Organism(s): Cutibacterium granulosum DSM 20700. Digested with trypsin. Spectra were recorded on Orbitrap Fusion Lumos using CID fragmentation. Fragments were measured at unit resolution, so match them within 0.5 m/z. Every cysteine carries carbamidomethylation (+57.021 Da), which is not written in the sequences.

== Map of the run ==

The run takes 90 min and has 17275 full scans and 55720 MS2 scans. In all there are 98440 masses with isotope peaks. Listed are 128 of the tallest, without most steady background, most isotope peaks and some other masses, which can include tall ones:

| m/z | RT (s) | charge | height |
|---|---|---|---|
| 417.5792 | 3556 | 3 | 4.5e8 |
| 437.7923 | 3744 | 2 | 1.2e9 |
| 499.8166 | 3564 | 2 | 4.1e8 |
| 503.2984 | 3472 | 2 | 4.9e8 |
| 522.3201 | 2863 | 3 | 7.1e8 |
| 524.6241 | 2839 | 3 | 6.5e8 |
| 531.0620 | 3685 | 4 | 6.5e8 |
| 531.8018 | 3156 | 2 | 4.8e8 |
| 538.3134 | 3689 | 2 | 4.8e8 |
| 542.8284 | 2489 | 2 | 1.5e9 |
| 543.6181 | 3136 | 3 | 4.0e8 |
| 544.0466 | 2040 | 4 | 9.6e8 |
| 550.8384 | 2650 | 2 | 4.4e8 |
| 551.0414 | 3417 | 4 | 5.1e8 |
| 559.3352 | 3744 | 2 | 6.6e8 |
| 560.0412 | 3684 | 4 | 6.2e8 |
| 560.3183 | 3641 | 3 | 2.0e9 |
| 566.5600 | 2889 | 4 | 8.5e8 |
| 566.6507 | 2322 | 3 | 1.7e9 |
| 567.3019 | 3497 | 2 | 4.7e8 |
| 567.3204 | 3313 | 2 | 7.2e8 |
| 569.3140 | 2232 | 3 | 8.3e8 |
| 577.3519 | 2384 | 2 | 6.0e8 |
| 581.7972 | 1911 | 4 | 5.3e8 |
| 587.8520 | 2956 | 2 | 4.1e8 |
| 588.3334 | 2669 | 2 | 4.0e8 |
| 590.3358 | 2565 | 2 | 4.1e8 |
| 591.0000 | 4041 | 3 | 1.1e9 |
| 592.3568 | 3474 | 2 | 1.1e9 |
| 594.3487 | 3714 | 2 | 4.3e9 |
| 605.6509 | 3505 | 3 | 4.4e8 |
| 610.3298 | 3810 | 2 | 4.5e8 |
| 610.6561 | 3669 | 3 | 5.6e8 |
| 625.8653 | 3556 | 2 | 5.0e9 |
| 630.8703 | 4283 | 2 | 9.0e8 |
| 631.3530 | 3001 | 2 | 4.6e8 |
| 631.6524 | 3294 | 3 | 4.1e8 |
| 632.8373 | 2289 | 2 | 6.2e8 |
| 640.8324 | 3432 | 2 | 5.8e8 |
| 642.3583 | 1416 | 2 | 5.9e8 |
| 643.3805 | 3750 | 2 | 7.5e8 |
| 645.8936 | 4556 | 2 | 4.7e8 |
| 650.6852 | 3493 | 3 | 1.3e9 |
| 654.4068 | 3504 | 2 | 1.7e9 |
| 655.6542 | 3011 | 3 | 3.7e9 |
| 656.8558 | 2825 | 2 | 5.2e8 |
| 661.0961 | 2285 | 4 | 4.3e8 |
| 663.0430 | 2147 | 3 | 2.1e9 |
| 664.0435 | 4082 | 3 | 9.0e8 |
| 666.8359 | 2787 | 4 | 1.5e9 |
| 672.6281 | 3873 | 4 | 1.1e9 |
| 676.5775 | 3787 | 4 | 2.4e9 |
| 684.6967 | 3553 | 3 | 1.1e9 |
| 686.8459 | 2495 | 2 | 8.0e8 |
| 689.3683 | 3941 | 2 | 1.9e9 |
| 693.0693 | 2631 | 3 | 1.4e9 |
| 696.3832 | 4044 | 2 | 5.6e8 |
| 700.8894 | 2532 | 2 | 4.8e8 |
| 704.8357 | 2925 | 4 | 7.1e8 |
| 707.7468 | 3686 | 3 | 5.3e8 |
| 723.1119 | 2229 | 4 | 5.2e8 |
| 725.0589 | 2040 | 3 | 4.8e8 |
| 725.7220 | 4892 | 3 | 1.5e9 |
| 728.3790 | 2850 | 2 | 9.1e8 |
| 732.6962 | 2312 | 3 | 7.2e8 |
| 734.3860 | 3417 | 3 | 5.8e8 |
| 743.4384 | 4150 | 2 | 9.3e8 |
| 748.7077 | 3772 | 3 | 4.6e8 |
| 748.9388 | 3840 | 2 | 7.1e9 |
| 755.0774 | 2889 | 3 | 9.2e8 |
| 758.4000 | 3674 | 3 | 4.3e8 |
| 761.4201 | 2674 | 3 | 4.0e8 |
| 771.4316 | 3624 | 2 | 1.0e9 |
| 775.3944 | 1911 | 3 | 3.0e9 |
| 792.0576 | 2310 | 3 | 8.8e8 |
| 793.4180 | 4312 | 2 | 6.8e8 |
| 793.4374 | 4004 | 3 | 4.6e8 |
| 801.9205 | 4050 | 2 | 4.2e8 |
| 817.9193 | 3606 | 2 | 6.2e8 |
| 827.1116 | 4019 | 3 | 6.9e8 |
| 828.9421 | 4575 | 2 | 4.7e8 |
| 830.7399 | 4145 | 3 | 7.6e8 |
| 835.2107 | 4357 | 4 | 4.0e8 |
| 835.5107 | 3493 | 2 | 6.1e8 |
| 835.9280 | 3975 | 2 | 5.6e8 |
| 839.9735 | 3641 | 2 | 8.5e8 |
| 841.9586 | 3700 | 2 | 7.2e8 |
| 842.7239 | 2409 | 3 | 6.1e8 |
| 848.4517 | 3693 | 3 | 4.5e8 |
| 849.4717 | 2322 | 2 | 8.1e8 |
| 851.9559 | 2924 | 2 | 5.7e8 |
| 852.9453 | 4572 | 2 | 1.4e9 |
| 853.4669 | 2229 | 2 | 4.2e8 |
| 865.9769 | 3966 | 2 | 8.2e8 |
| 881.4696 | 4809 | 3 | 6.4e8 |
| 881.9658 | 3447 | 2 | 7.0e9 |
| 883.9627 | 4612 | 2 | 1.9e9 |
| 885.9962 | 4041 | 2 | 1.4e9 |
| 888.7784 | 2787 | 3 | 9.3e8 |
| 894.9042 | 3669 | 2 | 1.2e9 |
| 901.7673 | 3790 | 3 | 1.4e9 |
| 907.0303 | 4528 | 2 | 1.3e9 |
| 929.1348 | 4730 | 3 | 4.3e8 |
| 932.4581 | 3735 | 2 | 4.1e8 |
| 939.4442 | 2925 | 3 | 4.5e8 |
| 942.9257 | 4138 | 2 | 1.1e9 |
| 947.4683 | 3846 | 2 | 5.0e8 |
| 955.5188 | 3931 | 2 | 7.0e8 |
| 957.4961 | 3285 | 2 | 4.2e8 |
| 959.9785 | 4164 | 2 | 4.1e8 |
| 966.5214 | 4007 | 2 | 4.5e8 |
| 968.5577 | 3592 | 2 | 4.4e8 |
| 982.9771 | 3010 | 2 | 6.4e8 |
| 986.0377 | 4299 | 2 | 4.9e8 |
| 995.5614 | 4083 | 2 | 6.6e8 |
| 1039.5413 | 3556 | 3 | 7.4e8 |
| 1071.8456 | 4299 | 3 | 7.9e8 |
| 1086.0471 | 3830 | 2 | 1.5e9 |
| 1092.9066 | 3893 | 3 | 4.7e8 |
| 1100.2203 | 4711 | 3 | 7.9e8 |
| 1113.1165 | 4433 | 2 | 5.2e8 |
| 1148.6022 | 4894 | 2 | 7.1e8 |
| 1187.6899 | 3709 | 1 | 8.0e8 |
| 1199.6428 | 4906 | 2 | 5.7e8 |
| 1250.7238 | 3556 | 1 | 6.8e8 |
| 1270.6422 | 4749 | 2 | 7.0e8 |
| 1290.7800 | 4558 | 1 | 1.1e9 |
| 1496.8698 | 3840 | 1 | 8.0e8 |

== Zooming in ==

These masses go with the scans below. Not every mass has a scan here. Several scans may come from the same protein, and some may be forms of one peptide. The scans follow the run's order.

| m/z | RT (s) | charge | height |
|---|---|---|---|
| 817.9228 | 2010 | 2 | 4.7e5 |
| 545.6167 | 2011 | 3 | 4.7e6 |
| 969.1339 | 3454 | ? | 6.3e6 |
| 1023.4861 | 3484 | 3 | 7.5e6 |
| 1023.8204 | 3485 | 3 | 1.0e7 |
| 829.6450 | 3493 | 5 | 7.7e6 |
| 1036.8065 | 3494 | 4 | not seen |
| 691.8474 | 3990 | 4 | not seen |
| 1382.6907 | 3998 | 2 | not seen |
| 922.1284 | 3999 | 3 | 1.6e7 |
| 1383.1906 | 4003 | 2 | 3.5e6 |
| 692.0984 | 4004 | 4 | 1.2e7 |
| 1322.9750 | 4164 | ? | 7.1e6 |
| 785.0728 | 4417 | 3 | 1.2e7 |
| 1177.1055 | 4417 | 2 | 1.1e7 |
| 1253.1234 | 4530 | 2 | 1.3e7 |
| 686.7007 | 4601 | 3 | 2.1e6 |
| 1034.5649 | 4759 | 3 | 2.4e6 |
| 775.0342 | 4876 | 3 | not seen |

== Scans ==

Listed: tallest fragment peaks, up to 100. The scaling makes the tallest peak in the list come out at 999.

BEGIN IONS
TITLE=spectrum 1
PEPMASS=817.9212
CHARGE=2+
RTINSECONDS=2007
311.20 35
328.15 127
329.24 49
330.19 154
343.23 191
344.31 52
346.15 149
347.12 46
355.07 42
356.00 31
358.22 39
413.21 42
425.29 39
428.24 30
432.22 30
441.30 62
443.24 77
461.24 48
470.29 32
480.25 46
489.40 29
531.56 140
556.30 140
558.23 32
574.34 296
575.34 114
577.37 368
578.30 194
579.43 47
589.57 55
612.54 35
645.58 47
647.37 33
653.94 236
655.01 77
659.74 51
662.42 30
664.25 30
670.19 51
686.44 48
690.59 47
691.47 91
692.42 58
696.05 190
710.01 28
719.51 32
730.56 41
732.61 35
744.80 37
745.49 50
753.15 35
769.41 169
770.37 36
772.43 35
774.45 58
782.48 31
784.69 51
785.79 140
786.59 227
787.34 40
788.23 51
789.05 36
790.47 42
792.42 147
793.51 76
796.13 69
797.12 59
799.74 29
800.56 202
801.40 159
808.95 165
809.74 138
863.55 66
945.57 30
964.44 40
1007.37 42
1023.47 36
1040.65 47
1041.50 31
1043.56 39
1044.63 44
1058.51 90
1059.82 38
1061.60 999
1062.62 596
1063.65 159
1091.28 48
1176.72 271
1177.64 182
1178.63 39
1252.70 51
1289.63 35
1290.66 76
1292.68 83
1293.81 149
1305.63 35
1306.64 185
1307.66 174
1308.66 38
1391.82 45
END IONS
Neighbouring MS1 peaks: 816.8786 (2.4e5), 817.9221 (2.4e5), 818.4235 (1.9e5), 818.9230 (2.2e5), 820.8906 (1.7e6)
Labelled peaks:
- y3 +PAR, 343.23
- y4 +H, 480.25
- y5 +P, 577.37
- y6 +N, 691.47
- y7 +T, 792.42
- y8 +A, 863.55
- y9 +T, 964.44
- y10 +P, 1061.60
- y10^2, 531.56
- y11 +D, 1176.72
- y12 +I, 1289.63
- y13^2 +T, 696.05
- b3 +MLT, 346.15
- b5 +ID, 574.34
- b7 +PT, 772.43
- b10 +ATN, 1058.51
- b12 +PH, 1292.68
- y7-18, 774.45
- y10-18, 1043.56
- y10-17, 1044.63
- b3-18, 328.15
- b4-18, 441.30
- b5-18, 556.30
- b10-18, 1040.65
- prec-18^2, 808.95
- b5 M+1, 575.34
- y7 M+1, 793.51
- y10 M+1, 1062.62
- y11 M+1, 1177.64
Peptide call: MLTIDPTATNPHPAR (confident, 99%)
Source protein: Dihydropteroate synthase (H641_05205, U1GF95)

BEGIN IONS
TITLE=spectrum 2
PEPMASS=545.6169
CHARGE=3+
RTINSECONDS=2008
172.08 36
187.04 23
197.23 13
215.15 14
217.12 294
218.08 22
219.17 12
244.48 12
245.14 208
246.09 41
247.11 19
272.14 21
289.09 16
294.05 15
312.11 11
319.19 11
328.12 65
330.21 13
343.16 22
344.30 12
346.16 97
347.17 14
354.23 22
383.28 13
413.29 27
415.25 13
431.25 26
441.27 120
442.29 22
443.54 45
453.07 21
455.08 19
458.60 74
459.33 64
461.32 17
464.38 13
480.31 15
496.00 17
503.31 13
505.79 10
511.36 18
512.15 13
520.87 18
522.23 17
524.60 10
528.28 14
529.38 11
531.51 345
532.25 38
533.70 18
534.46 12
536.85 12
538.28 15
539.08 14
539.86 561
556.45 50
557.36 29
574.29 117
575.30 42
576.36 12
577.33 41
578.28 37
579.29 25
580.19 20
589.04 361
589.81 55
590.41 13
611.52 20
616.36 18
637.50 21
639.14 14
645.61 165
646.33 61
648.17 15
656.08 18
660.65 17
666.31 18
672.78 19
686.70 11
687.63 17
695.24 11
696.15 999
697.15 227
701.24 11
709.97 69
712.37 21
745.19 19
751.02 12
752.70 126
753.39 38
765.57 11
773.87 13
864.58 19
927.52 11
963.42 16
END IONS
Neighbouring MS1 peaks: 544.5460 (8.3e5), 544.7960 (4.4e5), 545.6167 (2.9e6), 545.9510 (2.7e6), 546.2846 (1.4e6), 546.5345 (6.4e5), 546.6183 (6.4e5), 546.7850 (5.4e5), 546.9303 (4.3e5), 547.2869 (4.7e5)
Same neutral mass as scan 1, in a different charge state and at about the same time. The peaks in common include that scan's b3, b5, y3, y5, y10^2 and y13^2.
Labelled peaks:
- y3 +PAR, 343.16
- y3^2, 172.08
- y5 +PH, 577.33
- y10^2, 531.51
- y11^2 +D, 589.04
- y12^2 +I, 645.61
- y13^2 +T, 696.15
- y14^2 +L, 752.70
- b2 +ML, 245.14
- b3 +T, 346.16
- b4 +I, 459.33
- b5 +D, 574.29
- b3-18, 328.12
- b4-18, 441.27
- b8-18^2, 413.29
- a2, 217.12
- prec-18^3, 539.86
- b4-18 M+1, 442.29
- b5 M+1, 575.30
Peptide call: MLTIDPTATNPHPAR (confident, 99%)
Source protein: Dihydropteroate synthase (H641_05205, U1GF95)

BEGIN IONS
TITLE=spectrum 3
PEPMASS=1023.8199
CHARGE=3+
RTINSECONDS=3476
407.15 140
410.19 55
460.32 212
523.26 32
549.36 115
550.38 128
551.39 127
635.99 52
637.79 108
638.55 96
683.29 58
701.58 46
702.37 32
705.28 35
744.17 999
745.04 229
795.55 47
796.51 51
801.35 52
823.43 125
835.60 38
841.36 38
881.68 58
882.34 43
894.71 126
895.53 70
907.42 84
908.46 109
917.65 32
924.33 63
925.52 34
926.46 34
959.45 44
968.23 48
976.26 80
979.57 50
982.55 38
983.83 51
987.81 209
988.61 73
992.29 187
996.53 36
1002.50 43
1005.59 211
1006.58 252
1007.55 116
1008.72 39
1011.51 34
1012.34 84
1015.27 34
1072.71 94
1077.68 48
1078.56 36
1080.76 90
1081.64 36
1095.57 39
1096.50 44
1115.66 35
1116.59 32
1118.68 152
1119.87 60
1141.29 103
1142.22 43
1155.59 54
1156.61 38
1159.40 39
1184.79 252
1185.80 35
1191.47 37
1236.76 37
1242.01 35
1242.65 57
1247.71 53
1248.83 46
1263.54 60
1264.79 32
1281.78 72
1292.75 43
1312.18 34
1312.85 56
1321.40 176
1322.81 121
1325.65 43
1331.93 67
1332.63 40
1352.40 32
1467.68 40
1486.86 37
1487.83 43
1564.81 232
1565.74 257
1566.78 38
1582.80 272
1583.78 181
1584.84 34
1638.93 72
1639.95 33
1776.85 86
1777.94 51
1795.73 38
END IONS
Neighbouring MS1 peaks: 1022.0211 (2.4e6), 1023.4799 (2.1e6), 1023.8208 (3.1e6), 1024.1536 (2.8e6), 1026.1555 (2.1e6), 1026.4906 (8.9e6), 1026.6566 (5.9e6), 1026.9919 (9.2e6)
Labelled peaks:
- y3 +TMR, 407.15
- y8, 908.46
- y10 +PL, 1118.68
- y11^2 +R, 637.79
- y13 +PD, 1486.86
- y13^2, 744.17
- y15^2 +WD, 894.71
- y17^2 +GE, 987.81
- y20^2 +HVA, 1141.29
- y21^2 +S, 1184.79
- y23^2 +TD, 1292.75
- y24^2 +G, 1321.40
- b11, 1095.57
- b13 +GE, 1281.78
- b14 +W, 1467.68
- b15 +D, 1582.80
- b18^2 +PDR, 976.26
- b9-18, 907.42
- b10-18, 1006.58
- b17-18, 1776.85
- b25-18^2, 1322.81
- b10-18 M+1, 1007.55
- y10 M+1, 1119.87
- b15 M+1, 1583.78
- b17-18 M+1, 1777.94
Peptide call: EGLQGTDSHVAGEWDPDRPLSISVDTMR selected as M+1 (confident, 99%)
Source protein: Dihydropteroate synthase (H641_05205, U1GF95)

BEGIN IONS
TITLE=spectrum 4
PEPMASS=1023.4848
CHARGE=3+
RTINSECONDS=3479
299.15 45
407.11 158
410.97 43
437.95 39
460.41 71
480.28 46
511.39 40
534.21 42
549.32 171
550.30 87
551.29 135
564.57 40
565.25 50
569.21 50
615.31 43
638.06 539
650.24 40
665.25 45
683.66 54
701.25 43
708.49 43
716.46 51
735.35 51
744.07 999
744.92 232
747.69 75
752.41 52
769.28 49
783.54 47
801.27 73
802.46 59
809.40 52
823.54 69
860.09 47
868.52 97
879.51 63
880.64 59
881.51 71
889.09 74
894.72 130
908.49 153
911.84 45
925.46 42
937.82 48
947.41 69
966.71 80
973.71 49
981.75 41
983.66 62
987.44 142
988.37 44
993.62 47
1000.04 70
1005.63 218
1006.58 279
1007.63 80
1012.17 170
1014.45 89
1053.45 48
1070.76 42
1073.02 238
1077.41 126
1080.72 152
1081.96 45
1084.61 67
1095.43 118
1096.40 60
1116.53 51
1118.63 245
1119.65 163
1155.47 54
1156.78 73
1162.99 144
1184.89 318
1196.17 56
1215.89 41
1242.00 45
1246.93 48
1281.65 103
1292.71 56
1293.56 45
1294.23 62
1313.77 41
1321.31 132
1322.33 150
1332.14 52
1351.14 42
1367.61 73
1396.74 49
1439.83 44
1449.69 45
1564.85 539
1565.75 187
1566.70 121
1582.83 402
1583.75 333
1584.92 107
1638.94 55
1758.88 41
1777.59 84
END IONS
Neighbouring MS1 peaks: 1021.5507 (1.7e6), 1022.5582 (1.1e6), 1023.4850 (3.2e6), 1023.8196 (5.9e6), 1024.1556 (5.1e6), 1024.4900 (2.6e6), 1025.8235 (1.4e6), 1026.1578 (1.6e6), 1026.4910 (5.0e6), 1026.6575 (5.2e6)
Labelled peaks:
- y3 +TMR, 407.11
- y6 +SVD, 708.49
- y8 +SI, 908.49
- y10 +PL, 1118.63
- y11^2 +R, 638.06
- y13^2 +PD, 744.07
- y15^2 +WD, 894.72
- y17^2 +GE, 987.44
- y19^2 +VA, 1073.02
- y21^2 +SH, 1184.89
- y23^2 +TD, 1292.71
- y24^2 +G, 1321.31
- b7, 701.25
- b9 +SH, 925.46
- b11 +VA, 1095.43
- b13 +GE, 1281.65
- b15 +WD, 1582.83
- b10-18, 1006.58
- b11-18, 1077.41
- b14-18, 1449.69
- b15-18, 1564.85
- y18-18^2 or y18-17^2, 1014.45
- b10-18 M+1, 1007.63
- b11 M+1, 1096.40
- y10 M+1, 1119.65
- b15-18 M+1, 1565.75
- b15 M+1, 1583.75
Peptide call: EGLQGTDSHVAGEWDPDRPLSISVDTMR (confident, 99%)
Source protein: Dihydropteroate synthase (H641_05205, U1GF95)

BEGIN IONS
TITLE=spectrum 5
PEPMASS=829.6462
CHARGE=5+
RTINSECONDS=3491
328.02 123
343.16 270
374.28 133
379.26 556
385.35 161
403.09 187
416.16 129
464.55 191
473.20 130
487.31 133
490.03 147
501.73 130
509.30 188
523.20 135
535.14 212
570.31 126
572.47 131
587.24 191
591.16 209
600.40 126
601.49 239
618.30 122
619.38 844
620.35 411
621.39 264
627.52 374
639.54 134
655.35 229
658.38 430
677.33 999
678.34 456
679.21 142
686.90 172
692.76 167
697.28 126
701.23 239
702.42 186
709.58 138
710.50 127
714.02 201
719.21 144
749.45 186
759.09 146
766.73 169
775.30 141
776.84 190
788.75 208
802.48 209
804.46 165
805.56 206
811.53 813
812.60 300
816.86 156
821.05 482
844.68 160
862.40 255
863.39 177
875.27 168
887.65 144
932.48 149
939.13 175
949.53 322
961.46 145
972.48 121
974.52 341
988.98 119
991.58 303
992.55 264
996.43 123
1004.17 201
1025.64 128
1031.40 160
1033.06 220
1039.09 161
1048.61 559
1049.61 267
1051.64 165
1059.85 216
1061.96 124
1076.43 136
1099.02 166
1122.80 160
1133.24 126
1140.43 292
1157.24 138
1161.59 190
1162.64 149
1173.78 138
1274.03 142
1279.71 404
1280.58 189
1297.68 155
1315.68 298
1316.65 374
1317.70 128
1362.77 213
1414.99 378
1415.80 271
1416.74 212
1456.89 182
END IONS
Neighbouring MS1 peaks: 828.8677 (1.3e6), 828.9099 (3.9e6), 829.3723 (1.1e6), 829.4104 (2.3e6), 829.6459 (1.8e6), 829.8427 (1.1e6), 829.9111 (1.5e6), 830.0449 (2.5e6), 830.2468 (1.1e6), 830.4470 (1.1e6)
Labelled peaks:
- y3 +GFR, 379.26
- y5 +GS, 523.20
- y7 +GP, 677.33
- y8 +Q, 805.56
- y9 +W, 991.58
- y10 +G, 1048.61
- y11 +L, 1161.59
- b3 +LRD, 385.35
- b8, 844.68
- b11^2 +SHA, 570.31
- b13^2 +LG, 655.35
- b25^2, 1274.03
- y7 M+1, 678.34
- y10 M+1, 1049.61
- y11 M+1, 1162.64
Peptide call: LRDAVTSTSHALGLRPLPTASQATTVHSLLGWQGPGSGFR selected as M+1 (probable, 90%)
Source protein: RecBCD enzyme subunit RecD (recD, U1FF90)

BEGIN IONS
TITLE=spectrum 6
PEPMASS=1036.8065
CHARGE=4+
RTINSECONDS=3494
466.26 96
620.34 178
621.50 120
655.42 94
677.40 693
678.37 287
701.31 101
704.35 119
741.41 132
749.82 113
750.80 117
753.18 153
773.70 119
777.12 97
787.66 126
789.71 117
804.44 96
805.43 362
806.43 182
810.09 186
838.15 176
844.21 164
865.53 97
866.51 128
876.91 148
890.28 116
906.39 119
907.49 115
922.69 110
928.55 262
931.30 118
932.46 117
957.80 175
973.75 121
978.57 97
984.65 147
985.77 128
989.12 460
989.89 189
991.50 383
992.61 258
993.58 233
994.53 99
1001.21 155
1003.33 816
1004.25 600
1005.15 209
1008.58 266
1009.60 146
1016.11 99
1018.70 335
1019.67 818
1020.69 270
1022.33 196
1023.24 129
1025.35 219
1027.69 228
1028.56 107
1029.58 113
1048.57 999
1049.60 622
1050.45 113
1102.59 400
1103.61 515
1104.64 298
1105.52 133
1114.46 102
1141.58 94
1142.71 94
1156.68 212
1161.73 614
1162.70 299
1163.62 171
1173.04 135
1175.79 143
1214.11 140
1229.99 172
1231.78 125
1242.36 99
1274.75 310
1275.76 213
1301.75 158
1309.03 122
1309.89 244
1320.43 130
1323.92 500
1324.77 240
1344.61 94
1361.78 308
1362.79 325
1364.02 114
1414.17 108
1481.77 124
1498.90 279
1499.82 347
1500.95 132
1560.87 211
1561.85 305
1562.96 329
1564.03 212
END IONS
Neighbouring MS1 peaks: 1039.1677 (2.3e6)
Labelled peaks:
- y4, 466.26
- y6 +PG, 620.34
- y7 +G, 677.40
- y8 +Q, 805.43
- y9 +W, 991.50
- y10 +G, 1048.57
- y11 +L, 1161.73
- y12 +L, 1274.75
- y13 +S, 1361.78
- y14 +H, 1498.90
- b13^2, 655.42
- b20^2, 1029.58
- y14-17, 1481.77
- y7 M+1, 678.37
- y8 M+1, 806.43
- y9 M+1, 992.61
- y10 M+1, 1049.60
- y11 M+1, 1162.70
- y12 M+1, 1275.76
- y13 M+1, 1362.79
Peptide call: LRDAVTSTSHALGLRPLPTASQATTVHSLLGWQGPGSGFR selected as M+1 (probable, 95%)
Source protein: RecBCD enzyme subunit RecD (recD, U1FF90)

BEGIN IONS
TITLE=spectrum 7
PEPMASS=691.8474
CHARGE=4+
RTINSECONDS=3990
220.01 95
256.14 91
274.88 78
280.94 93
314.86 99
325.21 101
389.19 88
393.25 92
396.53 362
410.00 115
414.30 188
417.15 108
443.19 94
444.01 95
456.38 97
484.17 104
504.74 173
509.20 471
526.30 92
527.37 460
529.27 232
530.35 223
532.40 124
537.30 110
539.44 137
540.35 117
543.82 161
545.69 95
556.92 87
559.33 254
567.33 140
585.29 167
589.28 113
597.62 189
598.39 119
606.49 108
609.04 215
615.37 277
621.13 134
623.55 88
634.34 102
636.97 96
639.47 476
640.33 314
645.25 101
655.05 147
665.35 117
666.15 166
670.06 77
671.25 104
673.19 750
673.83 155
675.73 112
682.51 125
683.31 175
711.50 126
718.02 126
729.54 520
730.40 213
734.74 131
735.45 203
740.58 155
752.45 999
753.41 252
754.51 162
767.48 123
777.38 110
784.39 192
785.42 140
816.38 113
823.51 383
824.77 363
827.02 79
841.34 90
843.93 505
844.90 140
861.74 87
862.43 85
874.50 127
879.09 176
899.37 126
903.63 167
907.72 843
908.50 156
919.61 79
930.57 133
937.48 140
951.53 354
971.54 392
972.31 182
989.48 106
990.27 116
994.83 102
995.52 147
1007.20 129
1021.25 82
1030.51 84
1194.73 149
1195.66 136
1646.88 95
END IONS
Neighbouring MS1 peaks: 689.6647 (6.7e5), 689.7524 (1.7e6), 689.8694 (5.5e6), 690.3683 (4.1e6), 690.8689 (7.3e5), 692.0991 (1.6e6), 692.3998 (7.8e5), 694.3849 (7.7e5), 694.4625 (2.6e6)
Labelled peaks:
- y5, 529.27
- y12^2, 615.37
- y13^2 +D, 673.19
- y14^2 +L, 729.54
- y17^2 +ADI, 879.09
- y18^2 +G, 907.72
- y19^2 +Q, 971.54
- y20^2 +A, 1007.20
- b4, 526.30
- b5 +L, 639.47
- b6 +L, 752.45
- b7 +A, 823.51
- b8 +Q, 951.53
- b11 +GAD, 1194.73
- b15^2, 824.77
- b19^2, 990.27
- y4-18, 414.30
- b3-18, 393.25
- b18-18^2, 937.48
- b6 M+1, 753.41
Peptide call: HSWDLLAQGADILDIGGESTRPGAER (confident, 99%)
Source protein: Dihydropteroate synthase (H641_05205, U1GF95)

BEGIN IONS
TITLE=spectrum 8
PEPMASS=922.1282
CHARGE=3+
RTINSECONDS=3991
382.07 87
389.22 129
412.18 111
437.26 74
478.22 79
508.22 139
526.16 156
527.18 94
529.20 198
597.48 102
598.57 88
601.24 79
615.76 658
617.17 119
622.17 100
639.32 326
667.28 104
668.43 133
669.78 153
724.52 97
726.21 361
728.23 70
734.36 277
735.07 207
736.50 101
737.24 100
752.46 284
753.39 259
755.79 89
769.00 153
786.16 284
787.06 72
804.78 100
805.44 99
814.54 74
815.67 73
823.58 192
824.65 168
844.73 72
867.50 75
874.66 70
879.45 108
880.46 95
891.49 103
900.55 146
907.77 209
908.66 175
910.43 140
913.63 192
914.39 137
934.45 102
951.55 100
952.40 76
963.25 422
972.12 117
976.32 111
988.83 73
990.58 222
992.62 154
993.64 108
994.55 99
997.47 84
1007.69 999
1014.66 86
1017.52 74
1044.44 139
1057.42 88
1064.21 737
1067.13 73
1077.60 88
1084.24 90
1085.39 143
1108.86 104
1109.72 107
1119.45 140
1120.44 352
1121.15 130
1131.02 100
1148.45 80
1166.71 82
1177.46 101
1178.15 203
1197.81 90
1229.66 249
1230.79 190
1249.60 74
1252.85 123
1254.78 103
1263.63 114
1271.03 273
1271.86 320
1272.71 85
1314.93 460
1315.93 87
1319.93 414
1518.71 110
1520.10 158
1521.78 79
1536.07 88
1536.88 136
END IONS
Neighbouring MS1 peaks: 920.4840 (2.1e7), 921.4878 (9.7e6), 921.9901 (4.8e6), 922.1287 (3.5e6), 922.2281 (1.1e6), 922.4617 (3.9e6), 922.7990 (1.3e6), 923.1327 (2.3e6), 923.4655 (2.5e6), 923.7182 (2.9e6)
Same neutral mass as scan 7, at another charge and at about the same time. The peaks in common include that scan's b4, b5, b6, b7, b8, y5, y12^2 and y18^2.
Labelled peaks:
- y5, 529.20
- y8^2 +STR, 437.26
- y12, 1229.66
- y12^2, 615.76
- y15^2 +ILD, 786.16
- y18^2 +GAD, 907.77
- y22^2, 1120.44
- y24^2 +WD, 1271.03
- b4, 526.16
- b5 +L, 639.32
- b6 +L, 752.46
- b7 +A, 823.58
- b8 +Q, 951.55
- y6-17, 668.43
- b4-18, 508.22
- b6-18, 734.36
- b7-18, 805.44
- b8-17, 934.45
- b16-18^2, 844.73
- b11-17 or y23^2, 1177.46
- b8 M+1, 952.40
- y12 M+1, 1230.79
Peptide call: HSWDLLAQGADILDIGGESTRPGAER (confident, 99%)
Source protein: Dihydropteroate synthase (H641_05205, U1GF95)

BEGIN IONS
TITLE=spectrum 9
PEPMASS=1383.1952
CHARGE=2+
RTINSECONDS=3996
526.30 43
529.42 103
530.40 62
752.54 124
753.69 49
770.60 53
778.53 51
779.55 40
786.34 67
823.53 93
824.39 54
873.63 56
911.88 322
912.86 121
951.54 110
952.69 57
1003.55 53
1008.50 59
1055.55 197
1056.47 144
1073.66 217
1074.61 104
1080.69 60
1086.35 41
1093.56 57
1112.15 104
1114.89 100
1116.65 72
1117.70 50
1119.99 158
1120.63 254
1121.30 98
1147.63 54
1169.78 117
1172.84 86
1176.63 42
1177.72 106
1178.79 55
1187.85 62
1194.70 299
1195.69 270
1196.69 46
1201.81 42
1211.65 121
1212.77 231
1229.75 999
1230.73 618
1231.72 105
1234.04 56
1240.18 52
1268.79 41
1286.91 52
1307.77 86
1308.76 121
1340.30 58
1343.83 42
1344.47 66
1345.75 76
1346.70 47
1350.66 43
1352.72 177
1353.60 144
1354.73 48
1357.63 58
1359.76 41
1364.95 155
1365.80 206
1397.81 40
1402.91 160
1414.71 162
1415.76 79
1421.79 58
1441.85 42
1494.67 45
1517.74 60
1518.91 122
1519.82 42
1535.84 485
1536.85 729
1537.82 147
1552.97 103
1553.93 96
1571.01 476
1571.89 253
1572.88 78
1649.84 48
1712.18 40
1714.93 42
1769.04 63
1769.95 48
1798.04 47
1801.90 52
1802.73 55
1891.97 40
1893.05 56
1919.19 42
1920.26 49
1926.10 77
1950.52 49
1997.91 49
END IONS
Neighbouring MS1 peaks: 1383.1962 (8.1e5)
Labelled peaks:
- y5, 529.42
- y8 +STR, 873.63
- y11 +GGE, 1116.65
- y12 +I, 1229.75
- y15 +ILD, 1571.01
- b4, 526.30
- b6 +LL, 752.54
- b7 +A, 823.53
- b8 +Q, 951.54
- b9 +G, 1008.50
- b11 +AD, 1194.70
- b12 +I, 1307.77
- b14 +LD, 1535.84
- b18, 1891.97
- y12-18, 1211.65
- y12-17, 1212.77
- y15-18, 1552.97
- b11-18, 1176.63
- b13-18, 1402.91
- b14-17, 1518.91
- b11-17 or y23^2, 1177.72
- b6 M+1, 753.69
- b7 M+1, 824.39
- b8 M+1, 952.69
- y11 M+1, 1117.70
- b11 M+1, 1195.69
- y12 M+1, 1230.73
- b14-17 M+1, 1519.82
- y15 M+1, 1571.89
- b18 M+1, 1893.05
Peptide call: HSWDLLAQGADILDIGGESTRPGAER selected as M+1 (confident, 99%)
Source protein: Dihydropteroate synthase (H641_05205, U1GF95)

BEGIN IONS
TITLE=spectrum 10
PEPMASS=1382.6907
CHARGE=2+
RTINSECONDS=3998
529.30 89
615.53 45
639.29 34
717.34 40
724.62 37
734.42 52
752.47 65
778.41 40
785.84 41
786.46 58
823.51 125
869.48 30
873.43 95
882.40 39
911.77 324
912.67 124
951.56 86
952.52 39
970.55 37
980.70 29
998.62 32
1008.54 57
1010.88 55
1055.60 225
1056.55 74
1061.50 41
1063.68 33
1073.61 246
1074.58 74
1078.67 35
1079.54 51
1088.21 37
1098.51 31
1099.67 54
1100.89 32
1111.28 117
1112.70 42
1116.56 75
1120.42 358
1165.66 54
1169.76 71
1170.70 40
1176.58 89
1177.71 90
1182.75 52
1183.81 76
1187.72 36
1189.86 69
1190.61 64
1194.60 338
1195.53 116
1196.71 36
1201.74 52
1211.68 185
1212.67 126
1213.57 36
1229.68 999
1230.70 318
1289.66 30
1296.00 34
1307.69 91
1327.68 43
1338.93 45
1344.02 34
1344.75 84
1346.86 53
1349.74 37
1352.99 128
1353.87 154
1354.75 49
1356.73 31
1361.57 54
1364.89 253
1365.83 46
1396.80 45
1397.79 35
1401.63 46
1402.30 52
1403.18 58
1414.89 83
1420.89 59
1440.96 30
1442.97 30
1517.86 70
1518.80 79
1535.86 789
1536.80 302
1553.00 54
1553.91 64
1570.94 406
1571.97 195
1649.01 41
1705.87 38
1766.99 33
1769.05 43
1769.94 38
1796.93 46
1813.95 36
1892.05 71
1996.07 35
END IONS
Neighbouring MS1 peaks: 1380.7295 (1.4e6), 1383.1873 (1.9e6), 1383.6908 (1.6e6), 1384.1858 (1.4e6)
The same neutral mass as scan 8, at another charge and at about the same time. The peaks in common include that scan's b5, b6, b7, b8, y5, y12 and y22^2.
Labelled peaks:
- y5, 529.30
- y7 +TR, 786.46
- y8 +S, 873.43
- y11 +GGE, 1116.56
- y12 +I, 1229.68
- y13 +D, 1344.75
- y15 +IL, 1570.94
- y18 +GAD, 1813.95
- y21^2 +LAQ, 1063.68
- y22^2 +L, 1120.42
- b5, 639.29
- b6 +L, 752.47
- b7 +A, 823.51
- b8 +Q, 951.56
- b9 +G, 1008.54
- b10 +A, 1079.54
- b11 +D, 1194.60
- b12 +I, 1307.69
- b13 +L, 1420.89
- b14 +D, 1535.86
- b15 +I, 1649.01
- b16 +G, 1705.87
- b18 +GE, 1892.05
- y11-18, 1098.51
- y12-18, 1211.68
- y13-17, 1327.68
- y15-17, 1553.91
- y18-17, 1796.93
- y20-17, 1996.07
- y22-18^2, 1111.28
- b6-18, 734.42
- b10-18, 1061.50
- b11-18, 1176.58
- b12-18, 1289.66
- b14-18, 1517.86
- b14-17, 1518.80
- y23^2 or b11-17, 1177.71
- b8 M+1, 952.52
- b11 M+1, 1195.53
- y12 M+1, 1230.70
- b14 M+1, 1536.80
- y15 M+1, 1571.97
Peptide call: HSWDLLAQGADILDIGGESTRPGAER (confident, 99%)
Source protein: Dihydropteroate synthase (H641_05205, U1GF95)

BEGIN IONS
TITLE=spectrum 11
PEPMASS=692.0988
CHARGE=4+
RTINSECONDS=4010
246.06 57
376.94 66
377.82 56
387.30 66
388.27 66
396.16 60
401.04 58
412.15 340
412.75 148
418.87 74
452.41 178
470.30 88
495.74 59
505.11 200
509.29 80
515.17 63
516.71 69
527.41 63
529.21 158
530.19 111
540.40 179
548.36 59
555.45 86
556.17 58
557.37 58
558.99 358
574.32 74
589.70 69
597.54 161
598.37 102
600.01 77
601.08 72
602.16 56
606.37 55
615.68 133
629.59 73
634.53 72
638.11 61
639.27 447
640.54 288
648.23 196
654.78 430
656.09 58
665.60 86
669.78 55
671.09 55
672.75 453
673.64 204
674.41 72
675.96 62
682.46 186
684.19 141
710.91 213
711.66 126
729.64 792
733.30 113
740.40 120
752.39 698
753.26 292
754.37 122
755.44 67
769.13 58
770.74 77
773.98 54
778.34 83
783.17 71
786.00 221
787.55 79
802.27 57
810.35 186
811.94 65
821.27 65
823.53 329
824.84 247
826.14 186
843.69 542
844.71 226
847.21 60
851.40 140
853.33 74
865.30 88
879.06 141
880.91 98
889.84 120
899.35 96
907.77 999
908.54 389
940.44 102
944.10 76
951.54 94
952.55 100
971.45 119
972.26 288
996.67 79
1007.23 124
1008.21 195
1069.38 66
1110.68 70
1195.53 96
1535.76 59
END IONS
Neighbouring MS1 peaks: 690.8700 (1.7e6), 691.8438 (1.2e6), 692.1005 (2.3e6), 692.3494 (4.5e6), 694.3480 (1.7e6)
Labelled peaks:
- y5, 529.21
- y11^2, 558.99
- y13^2 +DI, 672.75
- y14^2 +L, 729.64
- y15^2 +I, 786.00
- y16^2 +D, 843.69
- y17^2 +A, 879.06
- y18^2 +G, 907.77
- y19^2 +Q, 971.45
- y19^3, 648.23
- y20^2 +A, 1007.23
- b5, 639.27
- b6 +L, 752.39
- b7 +A, 823.53
- b7^2, 412.15
- b8 +Q, 951.54
- b9^2 +G, 505.11
- b10^2 +A, 540.40
- b12^2 +DI, 654.78
- b13^2 +L, 710.91
- b14 +D, 1535.76
- b15^2 +I, 824.84
- b16^2 +G, 853.33
- b23^2, 1195.53
- b6 M+1, 753.26
Peptide call: HSWDLLAQGADILDIGGESTRPGAER selected as M+1 (confident, 99%)
Source protein: Dihydropteroate synthase (H641_05205, U1GF95)

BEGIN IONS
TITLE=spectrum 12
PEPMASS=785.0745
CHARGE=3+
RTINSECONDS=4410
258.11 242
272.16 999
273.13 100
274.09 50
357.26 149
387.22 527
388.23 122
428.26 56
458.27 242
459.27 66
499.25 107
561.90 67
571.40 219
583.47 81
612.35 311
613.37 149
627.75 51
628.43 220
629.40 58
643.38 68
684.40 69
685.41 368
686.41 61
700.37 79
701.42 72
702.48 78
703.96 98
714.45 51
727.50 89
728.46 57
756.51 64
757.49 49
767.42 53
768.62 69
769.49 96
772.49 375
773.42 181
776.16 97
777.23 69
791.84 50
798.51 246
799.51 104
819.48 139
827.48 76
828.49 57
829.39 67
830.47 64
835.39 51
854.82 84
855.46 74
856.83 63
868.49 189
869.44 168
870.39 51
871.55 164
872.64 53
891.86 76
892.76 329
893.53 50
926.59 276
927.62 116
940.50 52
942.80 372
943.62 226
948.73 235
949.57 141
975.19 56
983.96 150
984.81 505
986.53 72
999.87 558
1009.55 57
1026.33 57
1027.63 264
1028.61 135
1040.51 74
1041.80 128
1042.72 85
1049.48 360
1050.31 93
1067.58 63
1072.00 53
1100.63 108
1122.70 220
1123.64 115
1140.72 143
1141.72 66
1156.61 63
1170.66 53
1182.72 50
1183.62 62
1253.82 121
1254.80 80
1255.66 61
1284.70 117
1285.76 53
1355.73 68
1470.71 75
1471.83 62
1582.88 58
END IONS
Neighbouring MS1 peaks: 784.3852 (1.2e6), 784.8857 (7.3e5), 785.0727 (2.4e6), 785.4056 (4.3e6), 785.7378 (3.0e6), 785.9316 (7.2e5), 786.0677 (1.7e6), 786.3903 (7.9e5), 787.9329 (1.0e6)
Labelled peaks:
- y2 +PR, 272.16
- y3 +D, 387.22
- y4 +A, 458.27
- y5 +L, 571.40
- y6 +G, 628.43
- y7 +G, 685.41
- y8 +S, 772.49
- y9 +V, 871.55
- y10 +D, 986.53
- y11 +N, 1100.63
- y14^2 +TII, 714.45
- b4, 428.26
- b5 +A, 499.25
- b6 +I, 612.35
- b7 +D, 727.50
- b8 +A, 798.51
- b9 +G, 855.46
- b10 +A, 926.59
- b11 +T, 1027.63
- b12 +I, 1140.72
- b13 +I, 1253.82
- b14^2 +N, 684.40
- b20^2, 948.73
- b21^2 +A, 983.96
- b22^2 +D, 1041.80
- y16-18^2, 769.49
- b11-18, 1009.55
- b12-18, 1122.70
- b12-18^2, 561.90
- b21-18^2, 975.19
- a9, 827.48
- y3 M+1, 388.23
- y4 M+1, 459.27
- b6 M+1, 613.37
- y6 M+1, 629.40
- y7 M+1, 686.41
- y8 M+1, 773.42
- b8 M+1, 799.51
- y9 M+1, 872.64
- b10 M+1, 927.62
- b11 M+1, 1028.61
- b12-18 M+1, 1123.64
- b12 M+1, 1141.72
- b13 M+1, 1254.80
Peptide call: VAQEAIDAGATIINDVSGGLADPR (confident, 99%)
Source protein: Dihydropteroate synthase (H641_05205, U1GF95)

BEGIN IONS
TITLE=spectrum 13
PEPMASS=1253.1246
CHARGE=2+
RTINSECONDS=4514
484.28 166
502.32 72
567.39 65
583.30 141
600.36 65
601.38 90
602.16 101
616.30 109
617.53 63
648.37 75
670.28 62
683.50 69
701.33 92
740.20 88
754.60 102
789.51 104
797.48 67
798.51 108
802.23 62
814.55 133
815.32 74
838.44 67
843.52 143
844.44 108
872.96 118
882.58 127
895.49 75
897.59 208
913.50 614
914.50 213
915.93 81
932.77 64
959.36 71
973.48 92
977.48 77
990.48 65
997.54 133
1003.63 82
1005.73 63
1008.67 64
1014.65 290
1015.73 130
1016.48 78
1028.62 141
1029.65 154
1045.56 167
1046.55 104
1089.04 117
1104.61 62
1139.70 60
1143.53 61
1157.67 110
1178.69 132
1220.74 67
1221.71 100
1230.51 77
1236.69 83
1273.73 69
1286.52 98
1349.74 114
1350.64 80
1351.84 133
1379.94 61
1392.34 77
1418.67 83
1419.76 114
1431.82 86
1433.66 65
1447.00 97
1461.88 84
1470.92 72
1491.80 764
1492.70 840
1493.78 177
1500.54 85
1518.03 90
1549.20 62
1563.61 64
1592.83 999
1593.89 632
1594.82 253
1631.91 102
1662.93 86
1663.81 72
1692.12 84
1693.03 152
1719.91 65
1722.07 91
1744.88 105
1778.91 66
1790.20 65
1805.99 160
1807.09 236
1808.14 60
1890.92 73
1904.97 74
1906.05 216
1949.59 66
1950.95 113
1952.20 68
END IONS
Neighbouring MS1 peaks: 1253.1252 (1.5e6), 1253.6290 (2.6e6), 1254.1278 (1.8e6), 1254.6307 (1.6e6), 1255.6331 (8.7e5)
Labelled peaks:
- y5, 616.30
- y8 +GGL, 843.52
- y10 +SD, 1045.56
- y14, 1491.80
- y15 +T, 1592.83
- y17 +NV, 1805.99
- y18 +V, 1904.97
- b5, 502.32
- b6 +V, 601.38
- b8 +VN, 814.55
- b9 +V, 913.50
- b10 +T, 1014.65
- b16, 1662.93
- b17 +G, 1719.91
- y10-17, 1028.62
- b5-18, 484.28
- b7-17, 683.50
- b8-17, 797.48
- b9-18, 895.49
- b10-17, 997.54
- b9 M+1, 914.50
- b10 M+1, 1015.73
- y10 M+1, 1046.55
- y14 M+1, 1492.70
- y15 M+1, 1593.89
- b16 M+1, 1663.81
Peptide call: TLVMGVVNVTPDSFSDGGLWADPK (probable, 90%)
Source protein: Dihydropteroate synthase (H641_05205, U1GF95)

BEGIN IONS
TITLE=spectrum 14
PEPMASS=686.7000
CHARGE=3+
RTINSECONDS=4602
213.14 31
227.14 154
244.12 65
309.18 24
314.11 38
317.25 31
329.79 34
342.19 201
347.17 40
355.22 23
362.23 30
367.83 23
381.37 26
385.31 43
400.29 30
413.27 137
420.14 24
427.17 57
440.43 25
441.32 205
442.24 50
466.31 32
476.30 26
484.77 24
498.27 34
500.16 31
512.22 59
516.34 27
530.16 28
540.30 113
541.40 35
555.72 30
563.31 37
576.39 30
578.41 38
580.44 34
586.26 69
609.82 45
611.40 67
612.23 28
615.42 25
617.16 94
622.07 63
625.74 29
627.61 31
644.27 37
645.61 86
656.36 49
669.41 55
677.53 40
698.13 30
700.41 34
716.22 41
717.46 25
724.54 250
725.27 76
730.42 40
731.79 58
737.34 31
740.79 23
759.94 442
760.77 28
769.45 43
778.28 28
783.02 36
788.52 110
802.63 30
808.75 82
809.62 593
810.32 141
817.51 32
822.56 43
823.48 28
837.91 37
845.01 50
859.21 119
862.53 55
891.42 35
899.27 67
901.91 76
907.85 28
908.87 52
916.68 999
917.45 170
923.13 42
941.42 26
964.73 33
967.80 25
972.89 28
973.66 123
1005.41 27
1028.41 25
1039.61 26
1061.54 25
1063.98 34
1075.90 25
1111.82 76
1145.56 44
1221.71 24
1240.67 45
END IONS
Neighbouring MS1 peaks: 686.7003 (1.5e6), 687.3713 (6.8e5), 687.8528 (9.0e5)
Labelled peaks:
- y3 +HWR, 498.27
- y9^2, 617.16
- y10^2 +G, 645.61
- y12^2 +SA, 724.54
- y13^2 +A, 759.94
- y14^2 +V, 809.62
- y15^2 +V, 859.21
- y16^2 +D, 916.68
- b2 +IL, 227.14
- b3 +D, 342.19
- b4 +V, 441.32
- b5 +V, 540.30
- b6 +A, 611.40
- b8 +SA, 769.45
- a4, 413.27
- b4 M+1, 442.24
- b5 M+1, 541.40
Peptide call: ILDVVASAGVDYILMHWR (confident, 99%)
Source protein: Dihydropteroate synthase (H641_05205, U1GF95)

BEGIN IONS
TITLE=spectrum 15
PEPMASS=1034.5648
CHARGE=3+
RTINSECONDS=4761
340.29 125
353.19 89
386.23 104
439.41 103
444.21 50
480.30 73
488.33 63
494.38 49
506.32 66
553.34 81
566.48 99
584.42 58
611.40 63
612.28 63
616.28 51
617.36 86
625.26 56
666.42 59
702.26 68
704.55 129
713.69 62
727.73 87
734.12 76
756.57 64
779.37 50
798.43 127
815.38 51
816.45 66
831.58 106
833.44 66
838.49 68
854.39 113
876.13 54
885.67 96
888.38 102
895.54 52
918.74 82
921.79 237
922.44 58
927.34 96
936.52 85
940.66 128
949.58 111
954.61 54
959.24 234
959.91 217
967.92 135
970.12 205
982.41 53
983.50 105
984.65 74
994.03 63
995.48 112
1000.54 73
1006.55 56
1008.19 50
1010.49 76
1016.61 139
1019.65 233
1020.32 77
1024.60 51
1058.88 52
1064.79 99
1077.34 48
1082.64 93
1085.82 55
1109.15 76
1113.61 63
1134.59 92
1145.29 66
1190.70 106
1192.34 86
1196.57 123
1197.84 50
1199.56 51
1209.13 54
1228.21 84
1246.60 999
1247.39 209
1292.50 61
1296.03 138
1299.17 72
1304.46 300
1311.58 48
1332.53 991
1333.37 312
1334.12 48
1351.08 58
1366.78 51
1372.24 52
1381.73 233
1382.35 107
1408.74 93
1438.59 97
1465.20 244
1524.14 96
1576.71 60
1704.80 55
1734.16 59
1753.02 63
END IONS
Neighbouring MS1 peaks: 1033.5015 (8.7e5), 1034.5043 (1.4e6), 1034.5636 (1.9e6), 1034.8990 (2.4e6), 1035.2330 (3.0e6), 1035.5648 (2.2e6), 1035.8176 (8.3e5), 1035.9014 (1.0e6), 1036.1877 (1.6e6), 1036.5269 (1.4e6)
Labelled peaks:
- y8, 798.43
- y10 +IV, 1010.49
- y12 +AD, 1196.57
- y14 +VL, 1408.74
- y18, 1753.02
- y20^2 +SV, 970.12
- y21^2 +V, 1019.65
- y24^2 +DQL, 1197.84
- y25^2 +P, 1246.60
- y27^2 +GD, 1332.53
- y28^2 +V, 1381.73
- y28^3, 921.79
- y29^2 +L, 1438.59
- y29^3, 959.24
- b3 +LIL, 340.29
- b4 +V, 439.41
- b6 +GD, 611.40
- b10, 1064.79
- b17-18^2, 838.49
Peptide call: LILVGDPDQLVSVEAGSVLADIVASHGELGK (probable, 90%)
Source protein: RecBCD enzyme subunit RecD (recD, U1FF90)

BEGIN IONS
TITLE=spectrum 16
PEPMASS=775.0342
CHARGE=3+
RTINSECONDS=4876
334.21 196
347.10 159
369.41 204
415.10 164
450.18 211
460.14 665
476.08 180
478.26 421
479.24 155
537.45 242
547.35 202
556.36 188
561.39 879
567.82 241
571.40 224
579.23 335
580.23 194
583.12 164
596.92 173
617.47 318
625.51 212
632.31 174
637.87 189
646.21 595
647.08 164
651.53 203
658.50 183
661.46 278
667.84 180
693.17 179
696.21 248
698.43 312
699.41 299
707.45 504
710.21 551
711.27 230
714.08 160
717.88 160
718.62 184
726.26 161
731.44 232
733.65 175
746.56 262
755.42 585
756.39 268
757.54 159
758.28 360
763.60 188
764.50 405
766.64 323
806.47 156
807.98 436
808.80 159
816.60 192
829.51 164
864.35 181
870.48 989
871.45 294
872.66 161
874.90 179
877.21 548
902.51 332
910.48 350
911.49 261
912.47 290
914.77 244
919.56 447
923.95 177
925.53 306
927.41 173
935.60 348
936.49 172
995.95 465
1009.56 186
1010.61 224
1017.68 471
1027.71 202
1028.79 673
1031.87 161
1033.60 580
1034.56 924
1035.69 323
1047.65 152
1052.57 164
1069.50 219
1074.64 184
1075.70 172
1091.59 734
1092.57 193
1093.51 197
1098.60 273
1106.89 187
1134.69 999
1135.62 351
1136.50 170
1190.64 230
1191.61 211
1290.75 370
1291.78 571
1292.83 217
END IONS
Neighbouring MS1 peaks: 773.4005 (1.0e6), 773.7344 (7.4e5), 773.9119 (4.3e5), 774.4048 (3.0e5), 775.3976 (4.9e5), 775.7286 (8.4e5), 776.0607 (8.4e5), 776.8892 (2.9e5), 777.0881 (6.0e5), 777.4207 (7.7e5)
Labelled peaks: no ion series assigned
Peptide call: unassigned

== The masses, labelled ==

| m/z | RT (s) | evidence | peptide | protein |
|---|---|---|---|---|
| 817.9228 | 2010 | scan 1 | MLTIDPTATNPHPAR | Dihydropteroate synthase (U1GF95) |
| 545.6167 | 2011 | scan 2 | MLTIDPTATNPHPAR | Dihydropteroate synthase (U1GF95) |
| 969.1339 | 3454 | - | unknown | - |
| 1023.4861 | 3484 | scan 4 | EGLQGTDSHVAGEWDPDRPLSISVDTMR | Dihydropteroate synthase (U1GF95) |
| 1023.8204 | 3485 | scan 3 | EGLQGTDSHVAGEWDPDRPLSISVDTMR selected as M+1 | Dihydropteroate synthase (U1GF95) |
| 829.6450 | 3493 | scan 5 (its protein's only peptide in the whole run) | LRDAVTSTSHALGLRPLPTASQATTVHSLLGWQGPGSGFR selected as M+1 | recD (rests on one peptide) |
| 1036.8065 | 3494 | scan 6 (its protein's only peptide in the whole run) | LRDAVTSTSHALGLRPLPTASQATTVHSLLGWQGPGSGFR selected as M+1 | recD (rests on one peptide) |
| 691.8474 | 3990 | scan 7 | HSWDLLAQGADILDIGGESTRPGAER | Dihydropteroate synthase (U1GF95) |
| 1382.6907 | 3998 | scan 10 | HSWDLLAQGADILDIGGESTRPGAER | Dihydropteroate synthase (U1GF95) |
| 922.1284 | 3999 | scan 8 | HSWDLLAQGADILDIGGESTRPGAER | Dihydropteroate synthase (U1GF95) |
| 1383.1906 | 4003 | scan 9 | HSWDLLAQGADILDIGGESTRPGAER selected as M+1 | Dihydropteroate synthase (U1GF95) |
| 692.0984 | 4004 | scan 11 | HSWDLLAQGADILDIGGESTRPGAER selected as M+1 | Dihydropteroate synthase (U1GF95) |
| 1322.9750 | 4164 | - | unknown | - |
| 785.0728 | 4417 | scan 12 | VAQEAIDAGATIINDVSGGLADPR | Dihydropteroate synthase (U1GF95) |
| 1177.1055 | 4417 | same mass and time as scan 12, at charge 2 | VAQEAIDAGATIINDVSGGLADPR | Dihydropteroate synthase (U1GF95) |
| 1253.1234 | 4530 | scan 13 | TLVMGVVNVTPDSFSDGGLWADPK | Dihydropteroate synthase (U1GF95) |
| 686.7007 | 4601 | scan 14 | ILDVVASAGVDYILMHWR | Dihydropteroate synthase (U1GF95) |
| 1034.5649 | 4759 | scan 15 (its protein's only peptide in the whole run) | LILVGDPDQLVSVEAGSVLADIVASHGELGK | recD (rests on one peptide) |
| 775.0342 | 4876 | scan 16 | unknown | - |

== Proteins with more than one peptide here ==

- Scans 1, 2, 3, 4, 7, 8, 9, 10, 11, 12, 13 and 14: 6 peptides of Dihydropteroate synthase (H641_05205, U1GF95). These scans cover residues 1-39, 44-69, 95-122 and 125-166 of its 310 residues.
- Scans 5, 6 and 15: 2 peptides of RecBCD enzyme subunit RecD (recD, U1FF90). These scans cover residues 246-285 and 323-353 of its 642 residues.